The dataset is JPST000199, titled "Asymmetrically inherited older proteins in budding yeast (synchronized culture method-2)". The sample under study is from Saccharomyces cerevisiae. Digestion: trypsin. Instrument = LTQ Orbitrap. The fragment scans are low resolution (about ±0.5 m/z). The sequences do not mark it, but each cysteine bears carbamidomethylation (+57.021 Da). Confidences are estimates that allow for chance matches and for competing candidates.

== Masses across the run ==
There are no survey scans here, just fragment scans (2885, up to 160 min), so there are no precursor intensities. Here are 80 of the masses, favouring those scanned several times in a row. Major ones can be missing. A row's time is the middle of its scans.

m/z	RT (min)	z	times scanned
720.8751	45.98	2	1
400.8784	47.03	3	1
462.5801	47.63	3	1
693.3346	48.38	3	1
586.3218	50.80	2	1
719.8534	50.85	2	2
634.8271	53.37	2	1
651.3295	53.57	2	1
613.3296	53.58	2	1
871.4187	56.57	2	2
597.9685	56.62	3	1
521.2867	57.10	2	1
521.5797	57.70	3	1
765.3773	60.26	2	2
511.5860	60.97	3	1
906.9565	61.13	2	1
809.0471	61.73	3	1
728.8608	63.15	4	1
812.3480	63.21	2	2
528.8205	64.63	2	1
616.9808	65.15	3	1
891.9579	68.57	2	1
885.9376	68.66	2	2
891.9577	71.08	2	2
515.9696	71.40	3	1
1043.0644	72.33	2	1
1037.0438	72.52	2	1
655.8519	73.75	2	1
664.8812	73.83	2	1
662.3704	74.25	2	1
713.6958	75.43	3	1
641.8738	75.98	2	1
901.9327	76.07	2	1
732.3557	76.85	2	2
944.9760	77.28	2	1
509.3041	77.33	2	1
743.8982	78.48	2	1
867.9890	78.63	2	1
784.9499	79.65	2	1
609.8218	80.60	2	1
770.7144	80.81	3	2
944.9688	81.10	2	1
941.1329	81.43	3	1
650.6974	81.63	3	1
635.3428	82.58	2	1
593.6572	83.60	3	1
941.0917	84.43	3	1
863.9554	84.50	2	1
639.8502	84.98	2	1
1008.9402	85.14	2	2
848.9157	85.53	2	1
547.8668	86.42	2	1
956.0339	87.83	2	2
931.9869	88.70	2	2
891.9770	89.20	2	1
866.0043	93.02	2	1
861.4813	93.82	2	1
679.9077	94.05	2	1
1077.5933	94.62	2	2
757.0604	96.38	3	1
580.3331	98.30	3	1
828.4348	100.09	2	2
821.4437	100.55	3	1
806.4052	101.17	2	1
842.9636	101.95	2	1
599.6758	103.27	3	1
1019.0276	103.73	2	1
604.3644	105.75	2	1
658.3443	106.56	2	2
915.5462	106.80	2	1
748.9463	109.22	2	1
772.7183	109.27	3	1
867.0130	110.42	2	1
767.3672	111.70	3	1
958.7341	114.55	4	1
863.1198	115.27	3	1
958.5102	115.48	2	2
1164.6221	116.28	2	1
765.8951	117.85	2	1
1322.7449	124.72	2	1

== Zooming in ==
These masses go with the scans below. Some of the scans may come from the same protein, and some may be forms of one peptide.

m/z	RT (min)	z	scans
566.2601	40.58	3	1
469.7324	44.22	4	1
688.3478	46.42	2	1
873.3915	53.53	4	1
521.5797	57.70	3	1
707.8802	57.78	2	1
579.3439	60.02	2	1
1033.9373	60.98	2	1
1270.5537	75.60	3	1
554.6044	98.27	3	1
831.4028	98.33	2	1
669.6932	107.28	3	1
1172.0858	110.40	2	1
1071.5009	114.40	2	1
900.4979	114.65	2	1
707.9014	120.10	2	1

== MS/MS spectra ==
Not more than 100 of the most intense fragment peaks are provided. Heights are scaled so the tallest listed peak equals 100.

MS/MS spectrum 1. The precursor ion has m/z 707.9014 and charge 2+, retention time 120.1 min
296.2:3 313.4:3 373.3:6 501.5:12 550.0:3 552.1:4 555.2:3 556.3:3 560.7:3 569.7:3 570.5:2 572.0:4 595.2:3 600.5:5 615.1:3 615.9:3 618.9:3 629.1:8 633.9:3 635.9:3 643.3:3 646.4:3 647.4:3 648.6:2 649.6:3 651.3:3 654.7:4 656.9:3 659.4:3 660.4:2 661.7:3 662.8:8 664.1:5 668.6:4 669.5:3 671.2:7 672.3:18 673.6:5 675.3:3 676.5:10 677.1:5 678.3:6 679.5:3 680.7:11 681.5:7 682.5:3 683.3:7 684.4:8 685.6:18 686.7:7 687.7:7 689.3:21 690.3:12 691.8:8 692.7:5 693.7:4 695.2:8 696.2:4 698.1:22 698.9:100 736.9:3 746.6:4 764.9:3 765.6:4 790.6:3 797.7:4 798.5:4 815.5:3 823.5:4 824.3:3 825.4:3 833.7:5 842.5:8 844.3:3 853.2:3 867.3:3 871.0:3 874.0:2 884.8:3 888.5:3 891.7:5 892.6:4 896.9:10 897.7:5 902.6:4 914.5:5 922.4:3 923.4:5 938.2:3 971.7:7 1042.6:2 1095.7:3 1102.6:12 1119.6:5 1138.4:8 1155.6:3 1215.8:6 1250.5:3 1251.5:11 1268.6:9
Ion assignments: 296.2 b3-NH3 | 373.3 y3 | 501.5 y4 | 600.5 y5 | 698.9 precursor-H2O 2+ | 815.5 b7 | 842.5 y7 | 914.5 b8 | 971.7 y8 | 1042.6 b9 | 1102.6 y9 | 1155.6 b10 | 1215.8 y10 | 1251.5 b11-NH3 | 1268.6 b11
Proposed peptide: QAIMEELVQLLK (0.99)
Protein: Chromosome transmission fidelity protein 18 (CTF18, P49956)

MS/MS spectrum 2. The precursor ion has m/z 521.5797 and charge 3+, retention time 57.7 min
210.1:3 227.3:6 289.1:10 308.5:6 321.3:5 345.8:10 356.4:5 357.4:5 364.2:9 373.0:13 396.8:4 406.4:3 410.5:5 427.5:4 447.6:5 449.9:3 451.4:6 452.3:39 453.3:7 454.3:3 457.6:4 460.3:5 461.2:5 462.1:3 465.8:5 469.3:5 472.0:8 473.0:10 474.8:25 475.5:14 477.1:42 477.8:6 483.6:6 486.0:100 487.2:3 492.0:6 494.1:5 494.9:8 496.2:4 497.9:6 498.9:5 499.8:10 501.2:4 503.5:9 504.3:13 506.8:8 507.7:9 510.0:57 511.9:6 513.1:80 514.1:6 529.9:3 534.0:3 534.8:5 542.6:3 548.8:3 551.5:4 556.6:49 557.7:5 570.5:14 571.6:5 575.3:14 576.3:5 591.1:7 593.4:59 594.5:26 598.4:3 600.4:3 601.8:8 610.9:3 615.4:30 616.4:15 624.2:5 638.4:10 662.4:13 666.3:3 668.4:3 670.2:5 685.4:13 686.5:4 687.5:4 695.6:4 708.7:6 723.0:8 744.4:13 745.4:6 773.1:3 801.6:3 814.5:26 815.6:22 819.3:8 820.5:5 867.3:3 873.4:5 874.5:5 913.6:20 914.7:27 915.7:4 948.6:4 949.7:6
Ion assignments: 289.1 y2 | 345.8 b6 2+ | 373.0 y5 2+ | 452.3 y3 | 453.3 y3 isotope | 474.8 b8 2+ | 486.0 y7 2+ | 556.6 b9 2+ | 575.3 b5-H2O | 576.3 b5-H2O isotope | 593.4 b5 | 594.5 b5 isotope | 615.4 y4 | 616.4 y4 isotope | 744.4 y5 | 745.4 y5 isotope | 873.4 y6 | 948.6 b8
Proposed peptide: EHINVPEEYYNR (0.99)
Protein: Protein ECM25 (ECM25, P32525)

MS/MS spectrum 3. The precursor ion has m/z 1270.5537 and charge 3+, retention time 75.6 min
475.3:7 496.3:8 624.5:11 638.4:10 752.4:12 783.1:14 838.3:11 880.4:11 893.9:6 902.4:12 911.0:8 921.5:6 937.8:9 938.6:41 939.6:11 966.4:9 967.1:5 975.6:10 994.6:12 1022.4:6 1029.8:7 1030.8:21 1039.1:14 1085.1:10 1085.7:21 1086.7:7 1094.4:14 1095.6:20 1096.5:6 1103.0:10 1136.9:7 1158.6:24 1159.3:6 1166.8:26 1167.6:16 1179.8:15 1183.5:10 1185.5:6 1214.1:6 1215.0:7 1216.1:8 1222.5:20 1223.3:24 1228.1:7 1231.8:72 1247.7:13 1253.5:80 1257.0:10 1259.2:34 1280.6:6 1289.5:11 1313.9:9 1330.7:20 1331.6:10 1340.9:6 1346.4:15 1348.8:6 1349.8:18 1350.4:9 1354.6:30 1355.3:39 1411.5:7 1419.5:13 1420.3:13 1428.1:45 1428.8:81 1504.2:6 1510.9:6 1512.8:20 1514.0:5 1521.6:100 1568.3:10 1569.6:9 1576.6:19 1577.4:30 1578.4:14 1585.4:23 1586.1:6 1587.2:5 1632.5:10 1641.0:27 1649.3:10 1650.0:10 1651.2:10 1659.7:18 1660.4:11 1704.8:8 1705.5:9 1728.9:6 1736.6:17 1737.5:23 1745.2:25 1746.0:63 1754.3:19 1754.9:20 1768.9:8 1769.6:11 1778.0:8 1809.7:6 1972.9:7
Ion assignments: 475.3 y4 | 496.3 b4-NH3 | 624.5 b5-NH3 | 638.4 y5 | 752.4 b6-NH3 | 783.1 y13 2+ | 880.4 y7 | 911.0 y15 2+ | 938.6 b7-NH3 | 939.6 b7-NH3 isotope | 994.6 y8 | 1039.1 y17 2+ | 1085.7 b8-NH3 | 1086.7 b8-NH3 isotope | 1095.6 y9 | 1096.5 y9 isotope | 1166.8 y10 | 1167.6 y10 isotope | 1185.5 y28 3+ | 1228.1 y29 3+ | 1231.8 y20 2+ | 1289.5 y21 2+ | 1313.9 b20-H2O 2+ | 1330.7 b10-H2O | 1331.6 b10-H2O isotope | 1348.8 b10 | 1354.6 y22 2+ | 1419.5 y23-H2O 2+ | 1428.1 y12 or y23 2+ | 1521.6 y24 2+ | 1585.4 y25 2+ | 1649.3 y26 2+ | 1754.3 b28 2+ | 1809.7 b29-H2O 2+ | 1972.9 b15-NH3
Proposed peptide: QQQQQQWFMDEQQQQQQHFNATNNQYGDQR (0.99)
Protein: Protein transport protein SEC9 (SEC9, P40357)

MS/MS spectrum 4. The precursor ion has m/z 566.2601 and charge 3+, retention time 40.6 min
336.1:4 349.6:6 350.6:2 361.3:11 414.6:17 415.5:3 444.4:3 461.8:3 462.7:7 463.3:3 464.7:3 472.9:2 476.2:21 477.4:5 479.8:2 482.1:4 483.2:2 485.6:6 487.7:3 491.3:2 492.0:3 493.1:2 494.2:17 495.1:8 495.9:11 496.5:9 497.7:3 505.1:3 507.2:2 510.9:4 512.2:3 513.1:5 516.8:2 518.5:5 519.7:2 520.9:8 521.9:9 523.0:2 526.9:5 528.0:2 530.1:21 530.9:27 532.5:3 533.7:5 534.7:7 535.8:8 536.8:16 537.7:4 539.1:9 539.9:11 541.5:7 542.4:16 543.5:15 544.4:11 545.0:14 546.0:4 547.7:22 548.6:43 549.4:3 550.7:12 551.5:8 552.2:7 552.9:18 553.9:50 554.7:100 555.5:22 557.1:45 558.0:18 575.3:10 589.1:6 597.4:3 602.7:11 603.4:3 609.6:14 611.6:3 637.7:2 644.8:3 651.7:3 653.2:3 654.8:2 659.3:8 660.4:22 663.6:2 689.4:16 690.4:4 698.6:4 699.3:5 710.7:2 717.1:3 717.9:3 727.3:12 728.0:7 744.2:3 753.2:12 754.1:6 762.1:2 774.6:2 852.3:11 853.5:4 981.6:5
Ion assignments: 361.3 y3 | 476.2 y4 | 477.4 y4 isotope | 495.9 b8-H2O 2+ | 552.9 b9-H2O 2+ | 575.3 y5 | 609.6 y10 2+ | 659.3 y11 2+ | 689.4 y6 | 690.4 y6 isotope | 727.3 y12 2+ | 852.3 y7 | 853.5 y7 isotope | 981.6 y8
Proposed peptide: QDHVVHEYNVDADR (0.99)
Protein: Probable phosphatase PSR2 (PSR2, Q07949)

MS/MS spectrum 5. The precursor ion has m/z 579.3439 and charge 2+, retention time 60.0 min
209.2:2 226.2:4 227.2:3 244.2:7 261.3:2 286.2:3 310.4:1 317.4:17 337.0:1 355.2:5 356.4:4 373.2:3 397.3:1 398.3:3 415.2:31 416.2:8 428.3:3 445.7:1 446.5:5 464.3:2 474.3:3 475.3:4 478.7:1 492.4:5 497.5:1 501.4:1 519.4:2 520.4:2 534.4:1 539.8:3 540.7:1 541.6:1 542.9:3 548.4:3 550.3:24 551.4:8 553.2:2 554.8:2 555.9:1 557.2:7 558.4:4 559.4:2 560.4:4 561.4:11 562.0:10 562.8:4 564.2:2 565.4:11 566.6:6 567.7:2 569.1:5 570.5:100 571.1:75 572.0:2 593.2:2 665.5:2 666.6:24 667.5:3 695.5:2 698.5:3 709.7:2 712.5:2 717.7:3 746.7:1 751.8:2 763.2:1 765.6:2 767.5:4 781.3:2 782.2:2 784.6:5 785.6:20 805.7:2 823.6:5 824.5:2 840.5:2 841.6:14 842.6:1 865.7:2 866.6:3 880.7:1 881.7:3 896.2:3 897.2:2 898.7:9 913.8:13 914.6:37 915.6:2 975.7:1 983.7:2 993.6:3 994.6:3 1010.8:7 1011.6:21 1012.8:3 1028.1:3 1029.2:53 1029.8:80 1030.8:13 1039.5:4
Ion assignments: nothing assigned
Proposed peptide: no peptide assigned

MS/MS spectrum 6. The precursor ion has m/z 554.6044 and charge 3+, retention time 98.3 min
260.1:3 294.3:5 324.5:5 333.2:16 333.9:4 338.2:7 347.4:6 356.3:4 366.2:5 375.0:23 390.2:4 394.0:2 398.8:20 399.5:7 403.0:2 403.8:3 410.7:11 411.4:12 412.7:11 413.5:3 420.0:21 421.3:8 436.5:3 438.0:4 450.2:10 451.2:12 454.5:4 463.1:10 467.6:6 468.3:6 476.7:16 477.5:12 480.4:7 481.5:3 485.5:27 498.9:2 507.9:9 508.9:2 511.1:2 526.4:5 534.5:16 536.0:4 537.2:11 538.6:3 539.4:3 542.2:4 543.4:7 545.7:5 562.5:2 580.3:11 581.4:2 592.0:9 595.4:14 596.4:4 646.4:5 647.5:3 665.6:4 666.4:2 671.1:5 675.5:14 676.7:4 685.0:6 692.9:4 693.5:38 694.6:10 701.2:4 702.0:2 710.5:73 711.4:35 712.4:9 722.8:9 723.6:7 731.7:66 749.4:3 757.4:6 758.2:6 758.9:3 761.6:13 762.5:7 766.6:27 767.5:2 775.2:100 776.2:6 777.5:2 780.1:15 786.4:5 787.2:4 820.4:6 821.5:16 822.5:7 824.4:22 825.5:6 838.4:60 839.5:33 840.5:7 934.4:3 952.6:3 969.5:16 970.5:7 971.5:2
Ion assignments: 294.3 y2 | 412.7 b7 2+ | 420.0 y6 2+ | 451.2 b4 | 480.4 y3 | 481.5 y3 isotope | 485.5 y7 2+ | 534.5 b9 2+ | 580.3 b5 | 581.4 b5 isotope | 592.0 b10 2+ | 595.4 y4 | 596.4 y4 isotope | 693.5 b6 | 694.6 b6 isotope | 710.5 y5 | 711.4 y5 isotope | 731.7 y11 2+ | 775.2 y12 2+ | 824.4 b7 | 825.5 b7 isotope | 838.4 y6 | 839.5 y6 isotope | 952.6 b8 | 969.5 y7 | 970.5 y7 isotope
Proposed peptide: ISIHEIMQDDWFK (0.99)
Protein: Carbon catabolite-derepressing protein kinase (SNF1, P06782)

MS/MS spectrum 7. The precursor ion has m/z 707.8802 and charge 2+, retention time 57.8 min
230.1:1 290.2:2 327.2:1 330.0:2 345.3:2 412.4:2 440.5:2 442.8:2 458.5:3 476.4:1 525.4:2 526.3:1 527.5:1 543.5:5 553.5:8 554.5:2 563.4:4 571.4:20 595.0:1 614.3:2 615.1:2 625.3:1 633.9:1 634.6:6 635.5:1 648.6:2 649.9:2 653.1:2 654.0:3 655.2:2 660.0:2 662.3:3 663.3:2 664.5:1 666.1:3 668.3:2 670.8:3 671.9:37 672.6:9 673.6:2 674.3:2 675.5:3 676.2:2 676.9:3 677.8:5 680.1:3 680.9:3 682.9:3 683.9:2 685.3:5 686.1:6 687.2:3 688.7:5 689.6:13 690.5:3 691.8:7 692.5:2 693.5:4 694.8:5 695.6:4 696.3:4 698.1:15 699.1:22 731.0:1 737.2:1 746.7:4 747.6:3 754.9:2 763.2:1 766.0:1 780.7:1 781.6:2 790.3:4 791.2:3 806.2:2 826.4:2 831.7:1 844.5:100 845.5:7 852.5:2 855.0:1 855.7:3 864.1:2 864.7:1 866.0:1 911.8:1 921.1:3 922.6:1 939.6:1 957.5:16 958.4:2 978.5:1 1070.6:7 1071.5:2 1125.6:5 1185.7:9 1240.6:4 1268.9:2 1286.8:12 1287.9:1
Ion assignments: 290.2 y2 | 345.3 b3 | 543.5 a5 | 553.5 b5-H2O | 571.4 b5 | 668.3 b6 | 699.1 precursor-H2O 2+ | 826.4 y8-H2O | 844.5 y8 | 845.5 y8 isotope | 957.5 y9 | 958.4 y9 isotope | 1070.6 y10 | 1071.5 y10 isotope | 1125.6 b11 | 1185.7 y11 | 1240.6 b12 | 1286.8 y12 | 1287.9 y12 isotope
Proposed peptide: KTDIIPIASGEDR (0.99)
Protein: Ribosomal RNA-processing protein 15 (RRP15, Q06511)

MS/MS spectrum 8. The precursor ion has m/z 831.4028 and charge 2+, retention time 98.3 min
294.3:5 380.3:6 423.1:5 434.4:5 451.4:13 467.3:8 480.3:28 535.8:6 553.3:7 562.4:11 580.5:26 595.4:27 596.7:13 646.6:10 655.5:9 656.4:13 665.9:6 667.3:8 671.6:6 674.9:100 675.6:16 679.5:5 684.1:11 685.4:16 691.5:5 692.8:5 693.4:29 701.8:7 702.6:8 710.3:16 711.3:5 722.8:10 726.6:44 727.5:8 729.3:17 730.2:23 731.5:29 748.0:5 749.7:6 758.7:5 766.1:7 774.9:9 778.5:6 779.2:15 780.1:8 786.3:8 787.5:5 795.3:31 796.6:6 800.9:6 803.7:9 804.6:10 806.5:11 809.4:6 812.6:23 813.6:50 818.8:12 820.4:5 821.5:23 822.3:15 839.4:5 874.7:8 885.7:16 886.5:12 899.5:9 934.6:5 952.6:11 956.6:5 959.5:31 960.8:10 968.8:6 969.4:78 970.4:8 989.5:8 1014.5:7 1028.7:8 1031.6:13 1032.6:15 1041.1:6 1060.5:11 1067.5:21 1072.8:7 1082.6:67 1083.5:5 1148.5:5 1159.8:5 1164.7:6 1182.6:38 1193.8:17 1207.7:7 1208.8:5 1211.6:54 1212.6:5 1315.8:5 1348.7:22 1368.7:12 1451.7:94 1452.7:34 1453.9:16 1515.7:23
The same neutral mass as scan 6, at another charge and at about the same time. Recurring here: that scan's b8, y2, y3, y4, y5, y7, y11 2+ and y12 2+.
Ion assignments: 294.3 y2 | 451.4 b4 | 480.3 y3 | 562.4 b5-H2O | 580.5 b5 | 595.4 y4 | 674.9 y10 2+ | 693.4 b6 | 710.3 y5 | 711.3 y5 isotope | 731.5 y11 2+ | 774.9 y12 2+ | 796.6 a7 | 806.5 b7-H2O | 820.4 y6-H2O | 934.6 b8-H2O | 952.6 b8 | 969.4 y7 | 970.4 y7 isotope | 1067.5 b9 | 1082.6 y8 | 1083.5 y8 isotope | 1164.7 b10-H2O | 1182.6 b10 | 1211.6 y9 | 1212.6 y9 isotope | 1348.7 y10 | 1368.7 b11 | 1515.7 b12
Proposed peptide: ISIHEIMQDDWFK (0.99)
Protein: Carbon catabolite-derepressing protein kinase (SNF1, P06782)

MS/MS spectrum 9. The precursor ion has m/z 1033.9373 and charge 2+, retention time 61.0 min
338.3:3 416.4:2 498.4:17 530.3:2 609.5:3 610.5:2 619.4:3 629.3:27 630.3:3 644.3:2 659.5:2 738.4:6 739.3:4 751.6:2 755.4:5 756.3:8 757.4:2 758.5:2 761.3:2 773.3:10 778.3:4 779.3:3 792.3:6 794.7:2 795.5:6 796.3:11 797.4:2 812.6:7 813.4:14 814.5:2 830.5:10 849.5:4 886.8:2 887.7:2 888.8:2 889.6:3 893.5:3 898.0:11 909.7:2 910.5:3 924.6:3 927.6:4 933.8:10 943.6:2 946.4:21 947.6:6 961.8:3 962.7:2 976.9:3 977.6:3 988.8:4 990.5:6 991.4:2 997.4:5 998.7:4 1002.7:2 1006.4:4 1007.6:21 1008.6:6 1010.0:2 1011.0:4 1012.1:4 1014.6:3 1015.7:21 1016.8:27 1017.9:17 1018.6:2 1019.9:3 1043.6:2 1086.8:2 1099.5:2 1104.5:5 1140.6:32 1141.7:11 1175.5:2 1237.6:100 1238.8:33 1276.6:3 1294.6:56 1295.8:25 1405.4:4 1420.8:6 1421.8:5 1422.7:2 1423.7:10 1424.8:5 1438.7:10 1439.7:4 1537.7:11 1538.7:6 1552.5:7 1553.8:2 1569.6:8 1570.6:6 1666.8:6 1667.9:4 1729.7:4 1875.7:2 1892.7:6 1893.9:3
Ion assignments: 338.3 y2 | 498.4 y3 | 530.3 b5 | 619.4 y10 2+ | 629.3 y4 | 630.3 y4 isotope | 644.3 b6 | 755.4 b7-H2O | 756.3 b7-NH3 | 757.4 b7-NH3 isotope | 773.3 b7 | 792.3 y5 | 813.4 b8-NH3 | 814.5 b8-NH3 isotope | 830.5 b8 | 849.5 y6 | 898.0 y15 2+ | 910.5 b9-NH3 | 927.6 b9 | 933.8 y16 2+ | 946.4 y7 | 947.6 y7 isotope | 1006.4 b10-H2O | 1007.6 b10-NH3 | 1008.6 b10-NH3 isotope | 1043.6 y8 | 1104.5 b11-NH3 | 1140.6 y9 | 1141.7 y9 isotope | 1237.6 y10 | 1238.8 y10 isotope | 1276.6 y11-H2O | 1294.6 y11 | 1295.8 y11 isotope | 1420.8 b14-H2O | 1423.7 y12 | 1424.8 y12 isotope | 1438.7 b14 | 1439.7 b14 isotope | 1537.7 y13 | 1538.7 y13 isotope | 1569.6 b15 | 1570.6 b15 isotope | 1666.8 y14 | 1667.9 y14 isotope | 1729.7 b16 | 1892.7 b17
Proposed peptide: NSAQENEGPPPPGYMCYR (0.99)
Protein: Protein MPE1 (MPE1, P35728)

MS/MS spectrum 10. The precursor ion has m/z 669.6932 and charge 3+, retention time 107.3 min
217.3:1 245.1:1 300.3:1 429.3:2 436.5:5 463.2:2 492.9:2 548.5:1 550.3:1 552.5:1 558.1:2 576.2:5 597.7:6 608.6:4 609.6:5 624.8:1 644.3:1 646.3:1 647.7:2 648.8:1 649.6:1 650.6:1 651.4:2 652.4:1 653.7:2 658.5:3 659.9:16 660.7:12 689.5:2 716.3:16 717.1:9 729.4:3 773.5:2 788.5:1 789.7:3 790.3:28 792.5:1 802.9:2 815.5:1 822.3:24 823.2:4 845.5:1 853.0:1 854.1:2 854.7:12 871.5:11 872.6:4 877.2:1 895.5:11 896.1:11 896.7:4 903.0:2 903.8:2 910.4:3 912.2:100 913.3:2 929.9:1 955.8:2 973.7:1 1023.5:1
Ion assignments: 576.2 b5 | 609.6 y10 2+ | 659.9 y11 2+ | 689.5 b6 | 716.3 y12 2+ | 790.3 b7 | 854.7 y14 2+ | 903.0 y15-H2O 2+ | 912.2 y15 2+
Proposed peptide: AIDEFITNLIPVYAEHR[Label:13C(6)] (0.99)
Protein: ISWI one complex protein 2 (IOC2, Q12072)

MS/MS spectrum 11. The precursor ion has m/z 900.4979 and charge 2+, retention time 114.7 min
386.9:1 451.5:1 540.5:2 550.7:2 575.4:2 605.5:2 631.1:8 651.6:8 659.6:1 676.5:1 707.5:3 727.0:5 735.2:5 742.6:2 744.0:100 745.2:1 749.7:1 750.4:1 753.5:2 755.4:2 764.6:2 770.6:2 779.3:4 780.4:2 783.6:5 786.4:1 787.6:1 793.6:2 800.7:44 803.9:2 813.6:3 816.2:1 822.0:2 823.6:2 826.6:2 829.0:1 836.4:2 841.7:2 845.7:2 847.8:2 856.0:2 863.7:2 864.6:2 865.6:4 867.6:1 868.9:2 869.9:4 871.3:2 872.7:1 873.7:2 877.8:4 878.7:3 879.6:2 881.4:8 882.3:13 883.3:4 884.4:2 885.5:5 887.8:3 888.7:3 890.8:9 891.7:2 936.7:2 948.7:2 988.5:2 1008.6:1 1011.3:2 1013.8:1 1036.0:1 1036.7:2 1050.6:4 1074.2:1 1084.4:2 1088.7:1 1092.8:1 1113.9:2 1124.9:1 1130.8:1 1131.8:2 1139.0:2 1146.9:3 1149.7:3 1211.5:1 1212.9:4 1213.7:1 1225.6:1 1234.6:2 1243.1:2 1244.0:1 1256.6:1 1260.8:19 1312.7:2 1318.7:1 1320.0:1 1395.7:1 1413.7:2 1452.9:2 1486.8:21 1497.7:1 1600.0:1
Ion assignments: 631.1 y11 2+ | 651.6 y5 | 744.0 y13 2+ | 764.6 y6 | 800.7 y14 2+ | 864.6 b8 | 865.6 y7 | 936.7 y8 | 1050.6 y9 | 1149.7 b11 | 1260.8 y11 | 1486.8 y13
Proposed peptide: TVLPEPINATISLFER (0.99)
Protein: SED5-binding protein 2 (SFB2, P53953)

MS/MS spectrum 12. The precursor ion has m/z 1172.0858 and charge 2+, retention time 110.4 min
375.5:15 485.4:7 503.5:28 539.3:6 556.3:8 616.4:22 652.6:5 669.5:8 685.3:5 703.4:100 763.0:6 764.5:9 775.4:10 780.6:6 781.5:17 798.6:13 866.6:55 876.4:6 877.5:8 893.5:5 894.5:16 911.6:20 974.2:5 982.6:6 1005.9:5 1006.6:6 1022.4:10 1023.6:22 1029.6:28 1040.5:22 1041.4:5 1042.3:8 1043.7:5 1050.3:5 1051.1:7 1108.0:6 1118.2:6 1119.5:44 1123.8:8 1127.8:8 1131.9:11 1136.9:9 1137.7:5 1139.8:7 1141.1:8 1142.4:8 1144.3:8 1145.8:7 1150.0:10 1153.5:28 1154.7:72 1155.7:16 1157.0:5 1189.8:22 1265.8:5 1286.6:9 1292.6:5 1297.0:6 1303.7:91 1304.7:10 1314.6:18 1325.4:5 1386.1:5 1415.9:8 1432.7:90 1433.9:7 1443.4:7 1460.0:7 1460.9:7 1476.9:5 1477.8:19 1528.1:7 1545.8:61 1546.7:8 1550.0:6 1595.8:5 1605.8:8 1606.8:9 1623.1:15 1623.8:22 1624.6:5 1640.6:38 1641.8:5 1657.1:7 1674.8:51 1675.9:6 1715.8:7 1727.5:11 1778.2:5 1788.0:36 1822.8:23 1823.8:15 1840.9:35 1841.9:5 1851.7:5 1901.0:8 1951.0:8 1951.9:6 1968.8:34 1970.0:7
Ion assignments: 375.5 y3 | 503.5 y4 | 539.3 b5-NH3 | 556.3 b5 | 616.4 y5 | 669.5 b6 | 703.4 y6 | 764.5 y12-H2O 2+ | 780.6 b7-H2O | 781.5 b7-NH3 | 798.6 b7 | 866.6 y7 | 893.5 b8-H2O | 894.5 b8-NH3 | 911.6 b8 | 1023.6 b9-NH3 | 1029.6 y8 | 1040.5 b9 | 1041.4 b9 isotope | 1154.7 b10 | 1155.7 b10 isotope | 1189.8 y9 | 1286.6 y10-NH3 | 1303.7 y10 | 1304.7 y10 isotope | 1314.6 b11 | 1432.7 y11 | 1433.9 y11 isotope | 1460.9 b12-NH3 | 1477.8 b12 | 1545.8 y12 | 1546.7 y12 isotope | 1623.8 b13-NH3 | 1624.6 b13-NH3 isotope | 1674.8 y13 | 1675.9 y13 isotope | 1788.0 y14 | 1822.8 b15-H2O | 1823.8 b15-H2O isotope | 1840.9 b15 | 1841.9 b15 isotope | 1901.0 y15 | 1951.0 b16-H2O | 1968.8 b16 | 1970.0 b16 isotope
Proposed peptide: TNLNILELENCYYSLQSLR (0.99)
Protein: Protein transport protein DSL1 (DSL1, P53847)

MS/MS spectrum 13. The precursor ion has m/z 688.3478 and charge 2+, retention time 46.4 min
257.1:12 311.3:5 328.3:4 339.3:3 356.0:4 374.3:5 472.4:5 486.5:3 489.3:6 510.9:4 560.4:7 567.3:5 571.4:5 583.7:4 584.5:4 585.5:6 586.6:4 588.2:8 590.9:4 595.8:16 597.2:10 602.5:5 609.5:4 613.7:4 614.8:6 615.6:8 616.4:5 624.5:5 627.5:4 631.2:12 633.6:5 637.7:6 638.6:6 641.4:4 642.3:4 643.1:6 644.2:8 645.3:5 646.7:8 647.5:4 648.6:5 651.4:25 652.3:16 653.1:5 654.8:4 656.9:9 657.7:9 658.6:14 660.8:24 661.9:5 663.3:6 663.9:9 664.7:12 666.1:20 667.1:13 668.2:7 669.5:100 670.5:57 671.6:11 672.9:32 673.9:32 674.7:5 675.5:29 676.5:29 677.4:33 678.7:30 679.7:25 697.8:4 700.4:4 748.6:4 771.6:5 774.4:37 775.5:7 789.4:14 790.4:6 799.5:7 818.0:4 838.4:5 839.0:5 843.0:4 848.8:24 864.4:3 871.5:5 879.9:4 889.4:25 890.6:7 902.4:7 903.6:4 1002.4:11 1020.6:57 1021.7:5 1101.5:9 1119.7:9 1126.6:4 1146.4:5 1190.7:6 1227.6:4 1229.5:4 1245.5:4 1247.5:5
Ion assignments: 257.1 b3 | 339.3 b4-NH3 | 374.3 y3 | 489.3 y4 | 595.8 y11 2+ | 700.4 y6-NH3 | 774.4 y7 | 775.5 y7 isotope | 889.4 y8 | 890.6 y8 isotope | 1002.4 b10 | 1020.6 y9 | 1021.7 y9 isotope | 1101.5 b11 | 1119.7 y10 | 1190.7 y11 | 1229.5 b12
Proposed peptide: ANAVMDGEVDVKK (0.99)
Protein: Uridine kinase (URK1, P27515)

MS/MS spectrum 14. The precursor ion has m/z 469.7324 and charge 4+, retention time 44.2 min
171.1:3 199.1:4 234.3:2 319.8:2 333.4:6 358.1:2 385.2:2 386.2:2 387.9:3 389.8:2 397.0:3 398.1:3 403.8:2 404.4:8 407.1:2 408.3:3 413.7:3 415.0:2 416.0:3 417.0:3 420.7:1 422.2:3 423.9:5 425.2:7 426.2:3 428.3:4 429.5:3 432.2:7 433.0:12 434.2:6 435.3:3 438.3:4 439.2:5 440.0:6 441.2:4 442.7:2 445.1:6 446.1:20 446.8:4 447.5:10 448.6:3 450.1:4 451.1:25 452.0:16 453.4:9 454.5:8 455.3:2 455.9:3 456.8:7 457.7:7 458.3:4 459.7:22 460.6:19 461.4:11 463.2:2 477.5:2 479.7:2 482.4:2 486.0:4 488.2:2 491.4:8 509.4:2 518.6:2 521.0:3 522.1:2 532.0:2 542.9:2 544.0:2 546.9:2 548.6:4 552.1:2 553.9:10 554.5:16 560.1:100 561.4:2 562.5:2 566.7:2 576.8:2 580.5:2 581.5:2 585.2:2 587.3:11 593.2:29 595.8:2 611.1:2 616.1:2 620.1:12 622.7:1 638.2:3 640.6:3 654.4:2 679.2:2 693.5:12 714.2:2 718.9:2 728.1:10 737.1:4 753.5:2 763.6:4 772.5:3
Ion assignments: 199.1 b2 | 491.4 y5 | 560.1 y15 3+ | 593.2 y16 3+ | 620.1 b11 2+ | 693.5 b12 2+ | 728.1 b13-H2O 2+
Proposed peptide: VVNHEEDKTADFSAVSK (0.99)
Protein: Protein BNI1 (BNI1, P41832)

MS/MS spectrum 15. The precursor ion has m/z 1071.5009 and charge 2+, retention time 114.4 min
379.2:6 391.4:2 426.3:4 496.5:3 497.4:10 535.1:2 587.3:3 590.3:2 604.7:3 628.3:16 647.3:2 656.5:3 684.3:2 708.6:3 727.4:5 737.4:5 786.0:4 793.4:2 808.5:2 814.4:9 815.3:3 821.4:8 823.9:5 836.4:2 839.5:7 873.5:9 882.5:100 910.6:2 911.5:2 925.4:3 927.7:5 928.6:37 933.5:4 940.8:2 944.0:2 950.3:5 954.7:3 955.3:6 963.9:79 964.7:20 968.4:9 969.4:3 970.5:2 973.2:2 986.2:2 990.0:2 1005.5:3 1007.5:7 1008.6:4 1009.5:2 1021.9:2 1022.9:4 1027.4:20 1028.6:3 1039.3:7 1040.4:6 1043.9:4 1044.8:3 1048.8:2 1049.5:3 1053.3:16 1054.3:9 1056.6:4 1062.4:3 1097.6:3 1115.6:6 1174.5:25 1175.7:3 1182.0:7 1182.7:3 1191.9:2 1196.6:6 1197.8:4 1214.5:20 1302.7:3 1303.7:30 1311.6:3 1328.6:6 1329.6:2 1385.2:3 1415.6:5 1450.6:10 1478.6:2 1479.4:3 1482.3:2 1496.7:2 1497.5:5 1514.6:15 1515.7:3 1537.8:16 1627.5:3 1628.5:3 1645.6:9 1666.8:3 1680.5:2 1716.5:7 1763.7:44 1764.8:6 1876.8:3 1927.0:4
Ion assignments: 379.2 b3 | 426.3 y3 | 497.4 y4 | 587.3 b5-H2O | 628.3 y5 | 727.4 y6 | 814.4 y7 | 815.3 y7 isotope | 821.4 b7-H2O | 839.5 b7 | 873.5 y15-H2O 2+ | 882.5 y15 2+ | 911.5 y8-NH3 | 928.6 y8 | 950.3 b8-H2O | 963.9 y16 2+ | 968.4 b8 | 969.4 b8 isotope | 1027.4 y9 | 1028.6 y9 isotope | 1097.6 b9-H2O | 1115.6 b9 | 1174.5 y10 | 1175.7 y10 isotope | 1196.6 b10-H2O | 1197.8 b10-H2O isotope | 1214.5 b10 | 1303.7 y11 | 1311.6 b11-NH3 | 1328.6 b11 | 1329.6 b11 isotope | 1415.6 b12 | 1450.6 y12 | 1496.7 b13-H2O | 1514.6 b13 | 1515.7 b13 isotope | 1537.8 y13 | 1645.6 b14 | 1666.8 y14 | 1763.7 y15 | 1764.8 y15 isotope | 1876.8 b16 | 1927.0 y16
Proposed peptide: SQYPESFEFVNSVMACLK[Label:13C(6)] (0.99)
Protein: Prephenate dehydrogenase [NADP(+)] (TYR1, P20049)

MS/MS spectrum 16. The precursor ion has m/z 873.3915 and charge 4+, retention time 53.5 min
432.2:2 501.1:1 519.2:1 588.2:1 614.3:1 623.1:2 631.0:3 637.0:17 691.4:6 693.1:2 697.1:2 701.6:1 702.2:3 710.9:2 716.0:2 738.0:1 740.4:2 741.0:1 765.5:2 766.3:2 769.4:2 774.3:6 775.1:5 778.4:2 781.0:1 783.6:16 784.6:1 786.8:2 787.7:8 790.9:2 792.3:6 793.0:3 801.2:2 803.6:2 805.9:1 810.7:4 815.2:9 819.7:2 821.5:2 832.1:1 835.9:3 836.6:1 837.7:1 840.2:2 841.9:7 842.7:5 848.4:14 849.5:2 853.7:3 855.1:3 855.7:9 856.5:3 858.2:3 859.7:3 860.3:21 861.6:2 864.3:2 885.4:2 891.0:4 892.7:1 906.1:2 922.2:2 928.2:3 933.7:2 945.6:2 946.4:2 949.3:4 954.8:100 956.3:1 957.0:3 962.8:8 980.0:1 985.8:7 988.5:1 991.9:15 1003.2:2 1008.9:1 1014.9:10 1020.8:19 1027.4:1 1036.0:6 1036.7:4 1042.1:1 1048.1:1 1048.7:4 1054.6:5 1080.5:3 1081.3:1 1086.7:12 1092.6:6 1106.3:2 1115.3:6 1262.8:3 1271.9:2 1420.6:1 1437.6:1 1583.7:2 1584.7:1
Ion assignments: 432.2 b4 | 637.0 y17 3+ | 740.4 y13 2+ | 783.6 b15-H2O 2+ | 790.9 y14 2+ | 848.4 y23 3+ | 949.3 b9 | 954.8 y17 2+ | 962.8 y26 3+ | 991.9 y27 3+ | 1014.9 y28-H2O 3+ or y28-NH3 3+ | 1020.8 y28 3+ | 1036.0 y18 2+ | 1086.7 y19 2+ | 1583.7 b15 | 1584.7 b15 isotope
Proposed peptide: DTNTSSSQKPSEGTYPETTSYSIHNETTSQGR (0.99)
Protein: Protein HBT1 (HBT1, Q07653)

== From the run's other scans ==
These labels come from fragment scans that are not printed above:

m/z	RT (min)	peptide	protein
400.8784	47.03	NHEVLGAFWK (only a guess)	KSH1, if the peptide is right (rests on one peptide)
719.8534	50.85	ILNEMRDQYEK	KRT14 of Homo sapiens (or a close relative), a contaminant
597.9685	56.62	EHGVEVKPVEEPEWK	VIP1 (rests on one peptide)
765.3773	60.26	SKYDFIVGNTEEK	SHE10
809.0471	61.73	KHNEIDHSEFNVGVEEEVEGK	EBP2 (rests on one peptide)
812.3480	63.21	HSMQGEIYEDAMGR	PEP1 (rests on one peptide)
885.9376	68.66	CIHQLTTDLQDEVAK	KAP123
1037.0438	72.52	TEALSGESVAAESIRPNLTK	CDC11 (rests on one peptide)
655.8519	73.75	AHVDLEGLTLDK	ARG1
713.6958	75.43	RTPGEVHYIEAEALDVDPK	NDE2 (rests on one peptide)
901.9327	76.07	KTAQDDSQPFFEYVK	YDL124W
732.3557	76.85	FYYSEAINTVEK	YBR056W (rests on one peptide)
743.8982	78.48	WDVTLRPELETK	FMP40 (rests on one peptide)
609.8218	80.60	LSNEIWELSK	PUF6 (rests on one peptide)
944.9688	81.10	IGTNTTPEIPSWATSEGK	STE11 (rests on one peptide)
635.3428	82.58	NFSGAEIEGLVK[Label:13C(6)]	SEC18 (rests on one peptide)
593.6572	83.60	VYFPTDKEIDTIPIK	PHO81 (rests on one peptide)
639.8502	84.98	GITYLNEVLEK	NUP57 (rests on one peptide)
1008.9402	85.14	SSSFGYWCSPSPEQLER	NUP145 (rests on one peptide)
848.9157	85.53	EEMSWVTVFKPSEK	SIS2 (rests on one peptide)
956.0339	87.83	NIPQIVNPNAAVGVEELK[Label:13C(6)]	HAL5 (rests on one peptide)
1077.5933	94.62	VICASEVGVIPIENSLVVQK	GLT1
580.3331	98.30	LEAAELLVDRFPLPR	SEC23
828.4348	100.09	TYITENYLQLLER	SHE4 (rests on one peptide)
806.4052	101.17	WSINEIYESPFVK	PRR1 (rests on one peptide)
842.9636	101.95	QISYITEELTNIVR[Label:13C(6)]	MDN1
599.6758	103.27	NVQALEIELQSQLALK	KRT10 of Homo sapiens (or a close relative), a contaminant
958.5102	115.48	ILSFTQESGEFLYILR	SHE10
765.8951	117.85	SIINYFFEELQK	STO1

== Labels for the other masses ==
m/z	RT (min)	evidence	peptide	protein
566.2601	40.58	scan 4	QDHVVHEYNVDADR	PSR2
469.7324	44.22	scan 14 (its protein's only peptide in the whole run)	VVNHEEDKTADFSAVSK	BNI1 (rests on one peptide)
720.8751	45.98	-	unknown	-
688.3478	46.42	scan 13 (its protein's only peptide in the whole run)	ANAVMDGEVDVKK	URK1 (rests on one peptide)
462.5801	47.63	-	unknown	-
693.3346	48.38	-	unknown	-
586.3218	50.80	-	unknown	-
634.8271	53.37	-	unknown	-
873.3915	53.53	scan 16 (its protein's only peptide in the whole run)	DTNTSSSQKPSEGTYPETTSYSIHNETTSQGR	HBT1 (rests on one peptide)
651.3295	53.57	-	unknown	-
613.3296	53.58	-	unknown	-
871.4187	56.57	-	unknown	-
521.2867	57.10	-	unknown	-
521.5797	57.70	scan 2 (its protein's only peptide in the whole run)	EHINVPEEYYNR	ECM25 (rests on one peptide)
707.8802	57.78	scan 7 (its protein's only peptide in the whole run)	KTDIIPIASGEDR	RRP15 (rests on one peptide)
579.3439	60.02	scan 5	unknown	-
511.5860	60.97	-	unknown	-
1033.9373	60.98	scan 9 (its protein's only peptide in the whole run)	NSAQENEGPPPPGYMCYR	MPE1 (rests on one peptide)
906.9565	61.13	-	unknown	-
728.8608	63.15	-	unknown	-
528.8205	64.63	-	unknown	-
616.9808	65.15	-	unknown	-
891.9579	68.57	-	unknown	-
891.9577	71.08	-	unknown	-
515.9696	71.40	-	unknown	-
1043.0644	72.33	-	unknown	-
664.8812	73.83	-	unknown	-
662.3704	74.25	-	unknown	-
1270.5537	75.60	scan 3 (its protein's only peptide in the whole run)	QQQQQQWFMDEQQQQQQHFNATNNQYGDQR	SEC9 (rests on one peptide)
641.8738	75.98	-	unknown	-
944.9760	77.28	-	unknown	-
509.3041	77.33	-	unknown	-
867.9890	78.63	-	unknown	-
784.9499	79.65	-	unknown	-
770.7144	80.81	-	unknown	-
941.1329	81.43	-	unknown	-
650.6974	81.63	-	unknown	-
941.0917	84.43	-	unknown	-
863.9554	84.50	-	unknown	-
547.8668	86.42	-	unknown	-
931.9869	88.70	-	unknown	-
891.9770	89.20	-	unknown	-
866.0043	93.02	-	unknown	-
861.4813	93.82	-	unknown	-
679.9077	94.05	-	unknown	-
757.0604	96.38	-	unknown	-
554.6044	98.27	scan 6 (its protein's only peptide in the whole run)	ISIHEIMQDDWFK	SNF1 (rests on one peptide)
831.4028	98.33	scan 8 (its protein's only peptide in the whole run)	ISIHEIMQDDWFK	SNF1 (rests on one peptide)
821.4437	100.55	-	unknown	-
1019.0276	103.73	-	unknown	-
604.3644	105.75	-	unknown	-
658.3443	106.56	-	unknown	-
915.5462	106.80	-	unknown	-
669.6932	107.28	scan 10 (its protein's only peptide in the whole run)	AIDEFITNLIPVYAEHR[Label:13C(6)]	IOC2 (rests on one peptide)
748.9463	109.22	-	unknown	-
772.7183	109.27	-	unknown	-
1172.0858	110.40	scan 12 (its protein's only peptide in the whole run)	TNLNILELENCYYSLQSLR	DSL1 (rests on one peptide)
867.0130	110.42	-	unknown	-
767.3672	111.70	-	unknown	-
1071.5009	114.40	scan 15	SQYPESFEFVNSVMACLK[Label:13C(6)]	TYR1
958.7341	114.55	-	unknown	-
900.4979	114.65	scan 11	TVLPEPINATISLFER	SFB2
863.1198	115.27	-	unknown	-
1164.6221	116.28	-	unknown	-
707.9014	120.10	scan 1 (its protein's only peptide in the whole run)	QAIMEELVQLLK	CTF18 (rests on one peptide)
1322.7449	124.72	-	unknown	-